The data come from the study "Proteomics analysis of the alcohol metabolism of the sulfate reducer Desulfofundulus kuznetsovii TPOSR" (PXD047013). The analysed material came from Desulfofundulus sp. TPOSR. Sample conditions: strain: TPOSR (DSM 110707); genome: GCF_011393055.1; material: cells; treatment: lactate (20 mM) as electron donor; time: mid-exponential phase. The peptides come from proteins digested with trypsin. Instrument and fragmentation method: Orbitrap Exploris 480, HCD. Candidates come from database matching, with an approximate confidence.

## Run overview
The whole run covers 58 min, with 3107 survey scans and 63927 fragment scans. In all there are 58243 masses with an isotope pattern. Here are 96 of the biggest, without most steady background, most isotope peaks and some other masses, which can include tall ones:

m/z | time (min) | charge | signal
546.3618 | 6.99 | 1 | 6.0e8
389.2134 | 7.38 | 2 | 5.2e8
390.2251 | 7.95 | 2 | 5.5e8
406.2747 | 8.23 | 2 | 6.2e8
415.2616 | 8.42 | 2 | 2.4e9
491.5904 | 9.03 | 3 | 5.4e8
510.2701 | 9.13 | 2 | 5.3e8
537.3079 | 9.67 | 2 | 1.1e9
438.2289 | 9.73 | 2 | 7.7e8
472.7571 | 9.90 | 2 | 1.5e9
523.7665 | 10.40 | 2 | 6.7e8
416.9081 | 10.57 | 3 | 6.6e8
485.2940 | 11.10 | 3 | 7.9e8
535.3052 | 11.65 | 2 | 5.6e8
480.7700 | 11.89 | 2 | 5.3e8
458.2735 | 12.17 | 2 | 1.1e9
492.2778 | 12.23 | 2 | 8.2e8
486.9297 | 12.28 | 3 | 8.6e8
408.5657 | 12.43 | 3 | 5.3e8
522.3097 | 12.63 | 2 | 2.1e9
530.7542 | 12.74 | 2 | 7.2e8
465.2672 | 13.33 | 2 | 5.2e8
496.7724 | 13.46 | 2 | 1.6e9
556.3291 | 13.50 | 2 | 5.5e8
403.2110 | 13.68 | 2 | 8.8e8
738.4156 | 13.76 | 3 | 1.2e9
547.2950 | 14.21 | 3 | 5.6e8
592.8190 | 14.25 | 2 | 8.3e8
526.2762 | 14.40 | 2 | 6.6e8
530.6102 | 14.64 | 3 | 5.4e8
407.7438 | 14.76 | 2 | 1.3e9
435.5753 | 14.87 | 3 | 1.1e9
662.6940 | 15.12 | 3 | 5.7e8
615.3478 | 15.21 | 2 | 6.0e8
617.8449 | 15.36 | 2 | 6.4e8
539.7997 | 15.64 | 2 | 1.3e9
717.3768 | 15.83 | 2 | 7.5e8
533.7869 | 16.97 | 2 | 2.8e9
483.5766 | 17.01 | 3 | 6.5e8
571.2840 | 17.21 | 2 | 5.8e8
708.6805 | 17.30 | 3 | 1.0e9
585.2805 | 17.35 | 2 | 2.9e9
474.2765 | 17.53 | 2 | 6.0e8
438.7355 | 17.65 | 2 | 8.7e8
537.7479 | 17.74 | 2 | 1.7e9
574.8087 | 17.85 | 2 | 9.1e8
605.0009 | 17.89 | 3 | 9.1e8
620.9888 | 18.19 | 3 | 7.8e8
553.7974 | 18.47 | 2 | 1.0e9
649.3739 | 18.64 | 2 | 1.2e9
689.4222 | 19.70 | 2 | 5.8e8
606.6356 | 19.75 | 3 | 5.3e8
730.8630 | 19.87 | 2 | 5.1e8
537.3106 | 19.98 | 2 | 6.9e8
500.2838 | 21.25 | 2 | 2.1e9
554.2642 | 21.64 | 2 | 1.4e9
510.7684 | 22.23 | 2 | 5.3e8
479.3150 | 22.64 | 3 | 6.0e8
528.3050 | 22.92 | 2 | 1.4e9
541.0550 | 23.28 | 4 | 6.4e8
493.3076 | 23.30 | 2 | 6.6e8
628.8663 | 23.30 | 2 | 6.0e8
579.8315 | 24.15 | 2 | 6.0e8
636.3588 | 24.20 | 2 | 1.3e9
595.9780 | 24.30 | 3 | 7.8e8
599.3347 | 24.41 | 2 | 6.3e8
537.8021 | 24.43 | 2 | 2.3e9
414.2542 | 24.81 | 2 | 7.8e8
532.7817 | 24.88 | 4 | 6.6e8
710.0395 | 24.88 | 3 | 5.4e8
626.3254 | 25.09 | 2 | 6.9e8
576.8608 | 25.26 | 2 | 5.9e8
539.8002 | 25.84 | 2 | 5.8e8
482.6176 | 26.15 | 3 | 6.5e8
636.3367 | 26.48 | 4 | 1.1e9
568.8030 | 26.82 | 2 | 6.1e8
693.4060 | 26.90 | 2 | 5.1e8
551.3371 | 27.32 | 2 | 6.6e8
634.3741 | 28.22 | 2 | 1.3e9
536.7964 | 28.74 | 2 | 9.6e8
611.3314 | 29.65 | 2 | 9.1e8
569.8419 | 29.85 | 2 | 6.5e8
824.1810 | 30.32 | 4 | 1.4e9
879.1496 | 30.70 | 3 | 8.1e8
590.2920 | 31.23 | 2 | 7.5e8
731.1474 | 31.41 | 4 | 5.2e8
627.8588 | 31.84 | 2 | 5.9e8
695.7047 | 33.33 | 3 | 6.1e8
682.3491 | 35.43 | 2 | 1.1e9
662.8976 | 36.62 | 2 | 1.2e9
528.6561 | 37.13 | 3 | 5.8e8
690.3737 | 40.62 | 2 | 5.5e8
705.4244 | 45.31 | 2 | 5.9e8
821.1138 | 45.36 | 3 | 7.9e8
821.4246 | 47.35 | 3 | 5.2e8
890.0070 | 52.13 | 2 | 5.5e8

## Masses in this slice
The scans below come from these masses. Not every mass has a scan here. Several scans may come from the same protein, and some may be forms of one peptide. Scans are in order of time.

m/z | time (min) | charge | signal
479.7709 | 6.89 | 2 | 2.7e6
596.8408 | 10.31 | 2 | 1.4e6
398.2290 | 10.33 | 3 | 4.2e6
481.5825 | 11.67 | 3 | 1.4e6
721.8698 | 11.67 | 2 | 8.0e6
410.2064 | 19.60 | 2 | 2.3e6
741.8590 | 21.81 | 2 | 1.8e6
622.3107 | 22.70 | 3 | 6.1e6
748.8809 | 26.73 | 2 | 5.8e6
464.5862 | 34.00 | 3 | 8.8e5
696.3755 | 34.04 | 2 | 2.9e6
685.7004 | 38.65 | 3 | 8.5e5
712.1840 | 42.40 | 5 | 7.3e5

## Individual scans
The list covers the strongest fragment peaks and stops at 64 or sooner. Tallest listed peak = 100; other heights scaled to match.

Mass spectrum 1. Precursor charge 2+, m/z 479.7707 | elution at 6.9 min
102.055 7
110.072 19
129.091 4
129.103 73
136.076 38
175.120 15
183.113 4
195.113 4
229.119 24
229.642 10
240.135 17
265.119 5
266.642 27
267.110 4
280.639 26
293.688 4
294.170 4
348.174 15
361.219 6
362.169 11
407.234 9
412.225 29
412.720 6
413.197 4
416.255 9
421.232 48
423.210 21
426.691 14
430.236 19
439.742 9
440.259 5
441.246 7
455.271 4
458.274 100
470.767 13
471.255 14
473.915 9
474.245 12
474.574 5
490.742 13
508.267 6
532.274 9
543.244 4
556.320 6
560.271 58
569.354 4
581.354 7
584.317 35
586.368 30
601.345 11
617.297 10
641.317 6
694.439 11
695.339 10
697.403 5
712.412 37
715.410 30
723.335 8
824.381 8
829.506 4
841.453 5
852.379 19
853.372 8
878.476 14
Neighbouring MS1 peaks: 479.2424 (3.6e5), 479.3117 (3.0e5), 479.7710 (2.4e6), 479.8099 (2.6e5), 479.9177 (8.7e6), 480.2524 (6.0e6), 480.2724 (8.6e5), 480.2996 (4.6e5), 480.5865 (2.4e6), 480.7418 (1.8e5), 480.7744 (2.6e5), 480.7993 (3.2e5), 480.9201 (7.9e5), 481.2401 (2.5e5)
Fragment ions: imm(E) = 102.055, y2-H2O+ = 229.119, b7-H2O++ = 412.225, b7-NH3++ = 412.720, b7++ = 421.232, y7++ = 430.236, b4+ = 455.271, parent-H2O++ = 470.767, parent-NH3++ = 471.255, a5+ = 556.320, b5+ = 584.317, b6+ = 712.412, b7+ = 841.453
Putative peptide: VRQAEKEV - 0.99
Protein: Heterodisulfide reductase subunit C (SAMN02745219_00922, A0A1M6DI86, Desulfofundulus thermosubterraneus)
Another precursor seems to contribute: RHEHYEKPSVR (3+, m/z 479.92): y1+ = 175.120, b2+ = 294.170, y3+ = 361.219, b3+ = 423.210, y4+ = 458.274, b4+ = 560.271, y5+ = 586.368, y6+ = 715.410, b5+ = 723.335, b6+ = 852.379, y7+ = 878.476

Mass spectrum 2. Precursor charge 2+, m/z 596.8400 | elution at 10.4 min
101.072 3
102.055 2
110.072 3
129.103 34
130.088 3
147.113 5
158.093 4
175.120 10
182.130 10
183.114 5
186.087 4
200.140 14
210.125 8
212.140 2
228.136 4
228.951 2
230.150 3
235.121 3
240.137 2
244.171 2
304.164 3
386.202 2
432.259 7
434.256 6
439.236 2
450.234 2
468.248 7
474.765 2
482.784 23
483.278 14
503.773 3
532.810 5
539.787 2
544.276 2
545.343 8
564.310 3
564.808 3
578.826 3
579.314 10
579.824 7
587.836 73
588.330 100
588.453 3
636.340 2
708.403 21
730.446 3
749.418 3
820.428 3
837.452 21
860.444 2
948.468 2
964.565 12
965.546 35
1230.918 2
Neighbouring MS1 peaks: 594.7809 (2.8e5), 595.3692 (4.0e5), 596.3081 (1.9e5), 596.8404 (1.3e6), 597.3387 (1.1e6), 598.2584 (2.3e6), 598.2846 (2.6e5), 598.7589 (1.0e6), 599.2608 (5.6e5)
Fragment ions: a1+ = 101.072, imm(E) = 102.055, y1-NH3+ = 158.093, y1+ = 175.120, a2+ = 200.140, b2-H2O+ = 210.125, b2+ = 228.136, y2+ = 304.164, y3+ = 432.259, b4-NH3+ = 468.248, y7-NH3++ = 474.765, y7++ = 483.278, y8++ = 532.810, y4+ = 545.343, parent-H2O++ = 587.836, parent-NH3++ = 588.330, y5+ = 708.403, y6-NH3+ = 820.428, y6+ = 837.452, y7+ = 965.546
Putative peptide: QVKEYLKER - 0.99
Protein: Imidazole glycerol phosphate synthase subunit HisF (hisF, A0A1M6IUI9, Desulfofundulus thermosubterraneus)

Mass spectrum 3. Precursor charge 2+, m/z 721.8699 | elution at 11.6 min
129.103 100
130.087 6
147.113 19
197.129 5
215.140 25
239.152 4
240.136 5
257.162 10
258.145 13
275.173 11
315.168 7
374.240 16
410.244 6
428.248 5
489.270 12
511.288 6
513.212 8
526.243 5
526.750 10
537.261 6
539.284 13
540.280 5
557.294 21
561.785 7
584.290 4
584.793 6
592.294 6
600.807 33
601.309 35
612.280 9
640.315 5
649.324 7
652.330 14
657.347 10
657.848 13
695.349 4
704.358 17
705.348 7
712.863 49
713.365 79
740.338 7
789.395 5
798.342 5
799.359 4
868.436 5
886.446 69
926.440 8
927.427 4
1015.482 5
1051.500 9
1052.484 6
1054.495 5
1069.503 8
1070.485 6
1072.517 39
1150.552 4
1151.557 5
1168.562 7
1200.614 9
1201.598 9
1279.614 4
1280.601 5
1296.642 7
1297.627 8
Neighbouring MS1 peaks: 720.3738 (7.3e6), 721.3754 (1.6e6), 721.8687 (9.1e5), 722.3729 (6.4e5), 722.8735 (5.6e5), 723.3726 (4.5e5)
Fragment ions: y1-H2O+ = 129.103, y1-NH3+ = 130.087, y1+ = 147.113, a2+ = 215.140, y2-H2O+ = 257.162, y2-NH3+ = 258.145, y2+ = 275.173, int. KGE = 315.168, y3+ = 374.240, b4-H2O+ = 410.244, b4+ = 428.248, y4+ = 489.270, int. PHYD = 513.212, b9-H2O++ = 526.243, b5-H2O+ = 539.284, b5+ = 557.294, b10++ = 584.793, y10-NH3++ = 592.294, y10++ = 600.807, y10++ isotope = 601.309, int. PHYDV = 612.280, y5+ = 652.330, y11++ = 657.347, y11++ isotope = 657.848, parent-H2O++ = 712.863, parent-NH3++ = 713.365, int. PHYDVQ = 740.338, y6+ = 789.395, y7-H2O+ = 868.436, y7+ = 886.446, y8+ = 1015.482, b9-H2O+ = 1051.500, b9-NH3+ = 1052.484, y9-H2O+ = 1054.495, b9+ = 1069.503, y9+ = 1072.517, b10-H2O+ = 1150.552, b10-NH3+ = 1151.557, b10+ = 1168.562, y10+ = 1200.614, b11-NH3+ = 1279.614, b11+ = 1296.642
Putative peptide: ELKGEPHYDVQK - 0.99
Protein: Uncharacterized protein (SAMN02745219_01418, A0A1M6FAE5, Desulfofundulus thermosubterraneus)

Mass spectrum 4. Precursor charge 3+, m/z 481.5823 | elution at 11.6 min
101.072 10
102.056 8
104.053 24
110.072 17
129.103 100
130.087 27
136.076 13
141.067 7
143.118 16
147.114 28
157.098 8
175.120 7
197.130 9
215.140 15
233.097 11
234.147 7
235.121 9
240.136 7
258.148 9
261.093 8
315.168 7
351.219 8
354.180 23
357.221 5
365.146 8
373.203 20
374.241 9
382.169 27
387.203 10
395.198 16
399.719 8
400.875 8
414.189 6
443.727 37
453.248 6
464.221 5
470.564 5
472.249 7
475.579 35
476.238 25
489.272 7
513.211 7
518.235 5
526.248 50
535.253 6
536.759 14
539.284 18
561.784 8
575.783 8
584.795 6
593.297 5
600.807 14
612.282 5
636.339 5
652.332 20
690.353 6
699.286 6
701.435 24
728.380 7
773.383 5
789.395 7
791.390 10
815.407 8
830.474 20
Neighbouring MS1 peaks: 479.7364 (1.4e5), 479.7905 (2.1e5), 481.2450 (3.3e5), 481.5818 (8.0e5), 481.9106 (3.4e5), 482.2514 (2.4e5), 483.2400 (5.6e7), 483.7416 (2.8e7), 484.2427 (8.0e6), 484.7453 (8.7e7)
Same neutral mass as scan 3, in a different charge state and at about the same time. Shared peaks include scan 3's y1+, y3+, y4+, y5+, y6+ and y10++.
Fragment ions: imm(Q) = 101.072, a1+ = 102.056, imm(H) = 110.072, y1-H2O+ = 129.103, y1-NH3+ = 130.087, imm(Y) = 136.076, y1+ = 147.114, a2+ = 215.140, int. PH = 235.121, y2-NH3+ = 258.148, int. KGE = 315.168, y3+ = 374.241, b7-H2O++ = 387.203, y6++ = 395.198, y10+++ = 400.875, y7++ = 443.727, parent-H2O+++ = 475.579, y4+ = 489.272, int. PHYD = 513.211, b9-H2O++ = 526.248, b9++ = 535.253, y9++ = 536.759, b5-H2O+ = 539.284, b10-H2O++ = 575.783, y10++ = 600.807, int. PHYDV = 612.282, b6-H2O+ = 636.339, y5+ = 652.332, y6+ = 789.395
Putative peptide: ELKGEPHYDVQK - 0.99
Protein: Uncharacterized protein (SAMN02745219_01418, A0A1M6FAE5, Desulfofundulus thermosubterraneus)

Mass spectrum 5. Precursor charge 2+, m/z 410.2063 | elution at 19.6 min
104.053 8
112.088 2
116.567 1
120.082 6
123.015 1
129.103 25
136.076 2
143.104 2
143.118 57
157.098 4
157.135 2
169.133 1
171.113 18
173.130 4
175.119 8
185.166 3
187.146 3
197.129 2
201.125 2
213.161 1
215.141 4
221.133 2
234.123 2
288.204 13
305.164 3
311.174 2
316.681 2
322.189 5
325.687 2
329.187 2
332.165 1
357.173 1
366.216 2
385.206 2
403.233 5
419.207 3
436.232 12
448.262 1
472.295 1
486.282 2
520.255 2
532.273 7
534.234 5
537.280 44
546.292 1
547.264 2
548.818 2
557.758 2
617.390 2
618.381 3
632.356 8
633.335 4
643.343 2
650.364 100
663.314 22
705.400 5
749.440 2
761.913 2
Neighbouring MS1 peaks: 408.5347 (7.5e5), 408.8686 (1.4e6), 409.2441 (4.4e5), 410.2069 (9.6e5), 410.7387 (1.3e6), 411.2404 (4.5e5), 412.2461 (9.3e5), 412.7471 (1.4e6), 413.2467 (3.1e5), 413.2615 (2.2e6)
Fragment ions: imm(M) = 104.053, imm(R-NH3) = 112.088, a2+ = 129.103, b2+ = 157.098, y1+ = 175.119, y2+ = 288.204, y5++ = 332.165, y3+ = 403.233, y4+ = 532.273, y5+ = 663.314
Putative peptide: GVMEDLR - 0.98
Protein: Uncharacterized protein (SAMN02745219_01418, A0A1M6FAE5, Desulfofundulus thermosubterraneus)

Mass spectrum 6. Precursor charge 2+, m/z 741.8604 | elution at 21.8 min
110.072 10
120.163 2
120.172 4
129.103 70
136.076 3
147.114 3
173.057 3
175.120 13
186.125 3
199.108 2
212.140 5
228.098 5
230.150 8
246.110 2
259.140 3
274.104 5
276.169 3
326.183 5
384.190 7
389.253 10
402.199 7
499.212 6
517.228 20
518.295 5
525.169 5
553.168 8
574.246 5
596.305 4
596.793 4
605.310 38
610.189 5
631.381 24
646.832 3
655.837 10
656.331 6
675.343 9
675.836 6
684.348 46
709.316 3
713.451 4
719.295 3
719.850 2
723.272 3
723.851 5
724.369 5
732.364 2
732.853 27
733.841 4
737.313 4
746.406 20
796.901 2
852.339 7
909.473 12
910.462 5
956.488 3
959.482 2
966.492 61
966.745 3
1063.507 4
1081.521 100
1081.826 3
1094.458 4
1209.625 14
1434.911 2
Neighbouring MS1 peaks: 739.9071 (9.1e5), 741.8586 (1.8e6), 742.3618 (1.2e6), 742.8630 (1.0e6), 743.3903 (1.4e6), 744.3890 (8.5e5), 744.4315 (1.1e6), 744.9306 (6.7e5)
Fragment ions: imm(Y) = 136.076, b2+ = 173.057, y1+ = 175.120, int. TK-H2O = 212.140, int. TK = 230.150, a3+ = 246.110, y2-NH3+ = 259.140, b3+ = 274.104, y2+ = 276.169, b4-H2O+ = 384.190, y3+ = 389.253, b4+ = 402.199, b5-H2O+ = 499.212, b5+ = 517.228, y4+ = 518.295, b6+ = 574.246, y10-H2O++ = 596.305, y10-NH3++ = 596.793, y10++ = 605.310, y5+ = 631.381, y11-H2O++ = 646.832, y11++ = 655.837, y12-H2O++ = 675.343, y12-NH3++ = 675.836, y12++ = 684.348, a7+ = 709.316, b7-H2O+ = 719.295, parent-H2O++ = 732.853, b7+ = 737.313, y6+ = 746.406, b8+ = 852.339, y7+ = 909.473, y8+ = 966.492, y9-H2O+ = 1063.507, y9+ = 1081.521, b10+ = 1094.458, y10+ = 1209.625
Putative peptide: DGTKDGYDLELTR - 0.99
Protein: Imidazole glycerol phosphate synthase subunit HisF (hisF, A0A1M6IUI9, Desulfofundulus thermosubterraneus)

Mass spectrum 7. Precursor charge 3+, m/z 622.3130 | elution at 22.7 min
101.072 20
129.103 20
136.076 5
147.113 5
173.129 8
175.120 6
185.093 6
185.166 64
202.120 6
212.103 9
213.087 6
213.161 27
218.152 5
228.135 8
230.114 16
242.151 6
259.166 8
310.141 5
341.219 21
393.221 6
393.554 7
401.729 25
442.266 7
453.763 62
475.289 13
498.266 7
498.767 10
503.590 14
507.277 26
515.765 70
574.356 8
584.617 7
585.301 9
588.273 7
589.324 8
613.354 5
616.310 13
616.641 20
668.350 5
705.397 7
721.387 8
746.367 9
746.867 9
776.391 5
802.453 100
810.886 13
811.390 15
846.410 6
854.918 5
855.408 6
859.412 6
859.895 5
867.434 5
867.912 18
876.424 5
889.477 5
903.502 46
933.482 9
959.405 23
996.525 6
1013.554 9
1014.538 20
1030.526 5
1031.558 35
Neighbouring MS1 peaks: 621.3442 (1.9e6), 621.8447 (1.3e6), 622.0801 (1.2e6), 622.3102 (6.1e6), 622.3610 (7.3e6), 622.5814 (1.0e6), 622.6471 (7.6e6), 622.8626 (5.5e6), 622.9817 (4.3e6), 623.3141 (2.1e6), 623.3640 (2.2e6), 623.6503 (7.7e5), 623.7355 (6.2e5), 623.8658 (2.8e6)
Fragment ions: y1+ = 175.120, b2+ = 228.135, y4++ = 259.166, y7++ = 453.763, y12+++ = 503.590, y14+++ = 584.617, y9++ = 589.324, parent-H2O+++ = 616.310, parent-NH3+++ = 616.641, y12-NH3++ = 746.367, y12-NH3++ isotope = 746.867, y13-NH3++ = 810.886, y13-NH3++ isotope = 811.390, y14-NH3++ = 867.912, y14++ = 876.424, b8+ = 959.405
Putative peptide: LNESEDRDFIERVSR - 0.90
Protein: Heterodisulfide reductase subunit C (SAMN02745219_00922, A0A1M6DI86, Desulfofundulus thermosubterraneus)
Another precursor seems to contribute: VIQTPMVSAVAK (2+, m/z 622.36): y1+ = 147.113, b2+ = 213.161, y2+ = 218.152, b3+ = 341.219, b4+ = 442.266, y5+ = 475.289, y6+ = 574.356, y7+ = 705.397, y8+ = 802.453, y9+ = 903.502, y10+ = 1031.558

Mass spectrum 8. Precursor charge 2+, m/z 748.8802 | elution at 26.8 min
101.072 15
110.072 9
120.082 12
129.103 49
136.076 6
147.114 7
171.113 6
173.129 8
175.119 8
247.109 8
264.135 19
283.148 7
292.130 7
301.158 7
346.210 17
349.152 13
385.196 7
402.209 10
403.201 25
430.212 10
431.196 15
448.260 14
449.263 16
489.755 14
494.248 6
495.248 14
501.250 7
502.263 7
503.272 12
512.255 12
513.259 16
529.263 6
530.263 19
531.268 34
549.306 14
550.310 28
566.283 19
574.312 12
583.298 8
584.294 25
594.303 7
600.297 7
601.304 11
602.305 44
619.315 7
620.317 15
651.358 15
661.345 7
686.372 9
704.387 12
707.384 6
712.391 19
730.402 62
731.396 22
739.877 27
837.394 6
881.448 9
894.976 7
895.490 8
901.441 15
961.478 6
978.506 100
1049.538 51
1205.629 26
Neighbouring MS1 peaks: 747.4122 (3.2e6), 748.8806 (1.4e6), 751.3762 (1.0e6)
Fragment ions: a1+ = 101.072, imm(F) = 120.082, imm(Y) = 136.076, y1+ = 175.119, a2+ = 264.135, b2+ = 292.130, b3+ = 349.152, b4-H2O+ = 430.212, b4-NH3+ = 431.196, y9++ = 489.755, b5-H2O+ = 501.250, y5+ = 594.303, y6+ = 707.384, parent-H2O++ = 739.877, y8+ = 881.448, y9-NH3+ = 961.478, y9+ = 978.506, y10+ = 1049.538, y12+ = 1205.629
Putative peptide: QYGVAPSSISANFR - 0.99
Protein: Uncharacterized protein (SAMN02745219_01418, A0A1M6FAE5, Desulfofundulus thermosubterraneus)

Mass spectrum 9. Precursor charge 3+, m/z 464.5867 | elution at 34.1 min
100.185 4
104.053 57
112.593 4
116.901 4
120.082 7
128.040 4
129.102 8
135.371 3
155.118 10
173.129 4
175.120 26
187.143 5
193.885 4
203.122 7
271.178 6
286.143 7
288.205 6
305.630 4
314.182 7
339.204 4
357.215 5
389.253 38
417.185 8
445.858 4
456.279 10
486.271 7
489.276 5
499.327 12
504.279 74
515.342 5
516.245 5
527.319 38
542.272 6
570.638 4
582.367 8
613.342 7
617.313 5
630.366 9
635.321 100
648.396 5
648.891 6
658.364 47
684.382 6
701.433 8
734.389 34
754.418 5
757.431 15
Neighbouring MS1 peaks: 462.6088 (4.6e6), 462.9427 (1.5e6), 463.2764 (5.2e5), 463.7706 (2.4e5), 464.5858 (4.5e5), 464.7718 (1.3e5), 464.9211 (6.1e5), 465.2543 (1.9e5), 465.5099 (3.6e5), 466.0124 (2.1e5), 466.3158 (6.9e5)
Fragment ions: imm(M) = 104.053, b2-H2O++ = 112.593, y1+ = 175.120, y2-NH3+ = 271.178, int. DVA = 286.143, y2+ = 288.205, b3-H2O+ = 339.204, b3+ = 357.215, y3+ = 389.253, int. DVAM = 417.185, b4+ = 456.279, y4-H2O+ = 486.271, a5+ = 499.327, y4+ = 504.279, b5+ = 527.319, y5-H2O+ = 617.313, a6+ = 630.366, y5+ = 635.321, b6+ = 658.364, y6+ = 734.389, b7+ = 757.431
Putative peptide: KIDVAMVMDTLR - 0.99
Protein: Heterodisulfide reductase subunit C (SAMN02745219_00922, A0A1M6DI86, Desulfofundulus thermosubterraneus)

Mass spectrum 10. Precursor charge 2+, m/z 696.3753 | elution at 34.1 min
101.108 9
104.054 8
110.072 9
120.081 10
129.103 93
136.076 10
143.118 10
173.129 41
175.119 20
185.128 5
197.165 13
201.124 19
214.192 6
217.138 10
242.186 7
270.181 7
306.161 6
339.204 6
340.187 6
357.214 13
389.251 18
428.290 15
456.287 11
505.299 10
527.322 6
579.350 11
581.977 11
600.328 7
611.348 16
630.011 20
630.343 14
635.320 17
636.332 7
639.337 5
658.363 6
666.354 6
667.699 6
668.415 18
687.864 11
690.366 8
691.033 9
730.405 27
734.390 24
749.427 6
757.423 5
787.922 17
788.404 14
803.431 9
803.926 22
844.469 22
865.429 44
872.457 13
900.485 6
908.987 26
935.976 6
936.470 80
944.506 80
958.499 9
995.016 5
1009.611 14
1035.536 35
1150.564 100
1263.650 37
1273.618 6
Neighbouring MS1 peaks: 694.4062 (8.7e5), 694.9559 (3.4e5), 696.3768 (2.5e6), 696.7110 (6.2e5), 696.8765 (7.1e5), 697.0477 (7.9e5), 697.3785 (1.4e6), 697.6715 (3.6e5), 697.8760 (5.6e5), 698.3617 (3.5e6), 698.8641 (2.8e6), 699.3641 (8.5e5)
The same neutral mass as scan 9, at another charge and at about the same time. The peaks in common include that scan's b4+, b5+, b6+, b7+, y1+, y3+, y5+ and y6+.
Fragment ions: a1+ = 101.108, imm(M) = 104.054, y1+ = 175.119, a2+ = 214.192, b2+ = 242.186, b3-H2O+ = 339.204, b3-NH3+ = 340.187, b3+ = 357.214, y3+ = 389.251, a4+ = 428.290, b4+ = 456.287, b5+ = 527.322, y5+ = 635.320, b6+ = 658.363, parent-NH3++ = 687.864, y6+ = 734.390, b7+ = 757.423, y7+ = 865.429, y8+ = 936.470, y9+ = 1035.536, y10+ = 1150.564, y11+ = 1263.650
Putative peptide: KIDVAMVMDTLR - 0.99
Protein: Heterodisulfide reductase subunit C (SAMN02745219_00922, A0A1M6DI86, Desulfofundulus thermosubterraneus)

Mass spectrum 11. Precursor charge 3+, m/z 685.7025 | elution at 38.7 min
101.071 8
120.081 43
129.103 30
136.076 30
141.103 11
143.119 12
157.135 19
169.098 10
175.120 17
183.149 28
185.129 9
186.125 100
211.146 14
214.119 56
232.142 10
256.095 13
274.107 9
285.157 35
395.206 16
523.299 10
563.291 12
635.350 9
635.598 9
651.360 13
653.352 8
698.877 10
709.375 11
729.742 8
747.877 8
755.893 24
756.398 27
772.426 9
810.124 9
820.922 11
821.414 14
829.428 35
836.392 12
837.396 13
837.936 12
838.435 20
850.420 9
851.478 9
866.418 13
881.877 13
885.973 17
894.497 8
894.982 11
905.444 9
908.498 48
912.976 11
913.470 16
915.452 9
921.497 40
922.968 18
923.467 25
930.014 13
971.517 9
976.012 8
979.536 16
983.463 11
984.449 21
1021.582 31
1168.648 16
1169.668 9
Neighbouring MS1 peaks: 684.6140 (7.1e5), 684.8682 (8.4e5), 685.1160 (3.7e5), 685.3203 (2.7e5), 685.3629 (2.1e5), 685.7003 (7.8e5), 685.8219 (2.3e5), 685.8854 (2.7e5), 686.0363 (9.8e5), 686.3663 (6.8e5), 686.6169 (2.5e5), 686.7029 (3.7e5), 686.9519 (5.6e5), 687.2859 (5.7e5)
Fragment ions: imm(Q) = 101.071, imm(F) = 120.081, imm(Y) = 136.076, int. AL-CO = 157.135, y1+ = 175.120, int. AL = 185.129, a2+ = 186.125, b2+ = 214.119, y2+ = 232.142, b3+ = 285.157, y3+ = 395.206, y4+ = 523.299, y5+ = 651.360, y12++ = 698.877, y13++ = 755.893, y13++ isotope = 756.398, y14-NH3++ = 820.922, y14++ = 829.428, y7+ = 851.478, y15++ = 885.973, y8+ = 908.498, y16-NH3++ = 912.976, y16-NH3++ isotope = 913.470, y16++ = 921.497, y9+ = 1021.582, y10+ = 1168.648
Putative peptide: NVALFNNNFLGSIQKYGR - 0.99
Protein: Heterodisulfide reductase subunit C (SAMN02745219_00922, A0A1M6DI86, Desulfofundulus thermosubterraneus)

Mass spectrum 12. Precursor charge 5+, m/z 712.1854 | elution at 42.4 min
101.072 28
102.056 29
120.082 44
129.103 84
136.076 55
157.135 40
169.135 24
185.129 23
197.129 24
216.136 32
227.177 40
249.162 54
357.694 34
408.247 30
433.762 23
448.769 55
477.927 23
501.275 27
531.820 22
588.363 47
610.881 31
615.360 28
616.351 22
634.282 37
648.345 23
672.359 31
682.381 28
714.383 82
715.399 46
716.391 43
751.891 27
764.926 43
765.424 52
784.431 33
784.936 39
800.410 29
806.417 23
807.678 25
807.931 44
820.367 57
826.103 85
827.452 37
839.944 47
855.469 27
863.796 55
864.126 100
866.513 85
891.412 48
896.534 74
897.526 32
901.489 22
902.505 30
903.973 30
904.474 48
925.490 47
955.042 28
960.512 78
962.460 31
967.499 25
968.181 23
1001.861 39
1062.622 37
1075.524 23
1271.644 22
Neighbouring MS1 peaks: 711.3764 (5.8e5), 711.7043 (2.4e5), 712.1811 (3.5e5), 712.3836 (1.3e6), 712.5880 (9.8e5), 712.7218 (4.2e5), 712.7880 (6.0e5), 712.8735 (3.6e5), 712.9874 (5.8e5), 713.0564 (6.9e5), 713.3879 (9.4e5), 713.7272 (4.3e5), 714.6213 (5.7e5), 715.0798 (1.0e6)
Fragment ions: imm(Q) = 101.072, imm(E) = 102.056, imm(Y) = 136.076, a2+ = 157.135, b2+ = 185.129, y9++ = 448.769, y12++ = 610.881, y6+ = 615.360, b7+ = 784.431, y21+++ = 826.103, b8+ = 855.469, y22+++ = 863.796, y22+++ isotope = 864.126, y9+ = 896.534, y23+++ = 901.489, y25+++ = 968.181, y26+++ = 1001.861
Putative peptide: IAQQITEAILDEYYDRWIDKPVPALGGKTPR - 0.90
Protein: Uncharacterized protein (SAMN02745219_01418, A0A1M6FAE5, Desulfofundulus thermosubterraneus)

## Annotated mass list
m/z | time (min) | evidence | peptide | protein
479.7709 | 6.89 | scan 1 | VRQAEKEV | Heterodisulfide reductase subunit C (A0A1M6DI86)
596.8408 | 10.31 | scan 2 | QVKEYLKER | hisF
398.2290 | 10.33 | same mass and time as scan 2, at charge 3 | QVKEYLKER | hisF
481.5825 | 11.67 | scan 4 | ELKGEPHYDVQK | Uncharacterized protein (A0A1M6FAE5)
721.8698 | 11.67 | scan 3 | ELKGEPHYDVQK | Uncharacterized protein (A0A1M6FAE5)
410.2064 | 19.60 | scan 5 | GVMEDLR | Uncharacterized protein (A0A1M6FAE5)
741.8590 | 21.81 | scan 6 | DGTKDGYDLELTR | hisF
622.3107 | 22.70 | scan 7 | LNESEDRDFIERVSR | Heterodisulfide reductase subunit C (A0A1M6DI86)
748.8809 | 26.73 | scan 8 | QYGVAPSSISANFR | Uncharacterized protein (A0A1M6FAE5)
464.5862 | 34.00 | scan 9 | KIDVAMVMDTLR | Heterodisulfide reductase subunit C (A0A1M6DI86)
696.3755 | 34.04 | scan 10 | KIDVAMVMDTLR | Heterodisulfide reductase subunit C (A0A1M6DI86)
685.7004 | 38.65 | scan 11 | NVALFNNNFLGSIQKYGR | Heterodisulfide reductase subunit C (A0A1M6DI86)
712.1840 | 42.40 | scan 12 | IAQQITEAILDEYYDRWIDKPVPALGGKTPR | Uncharacterized protein (A0A1M6FAE5)

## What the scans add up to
- Scans 1, 7, 9, 10 and 11: 4 peptides of Heterodisulfide reductase subunit C (SAMN02745219_00922, A0A1M6DI86, Desulfofundulus thermosubterraneus). These scans cover residues 6-20, 86-97, 113-130 and 183-190 of its 190 residues.
- Scans 2 and 6: 2 peptides of Imidazole glycerol phosphate synthase subunit HisF (hisF, A0A1M6IUI9, Desulfofundulus thermosubterraneus). These scans cover residues 177-189 and 238-246 of its 254 residues.
- Scans 3, 4, 5, 8 and 12: 4 peptides of Uncharacterized protein (SAMN02745219_01418, A0A1M6FAE5, Desulfofundulus thermosubterraneus). These scans cover residues 270-300, 327-338, 381-387 and 445-458 of its 499 residues.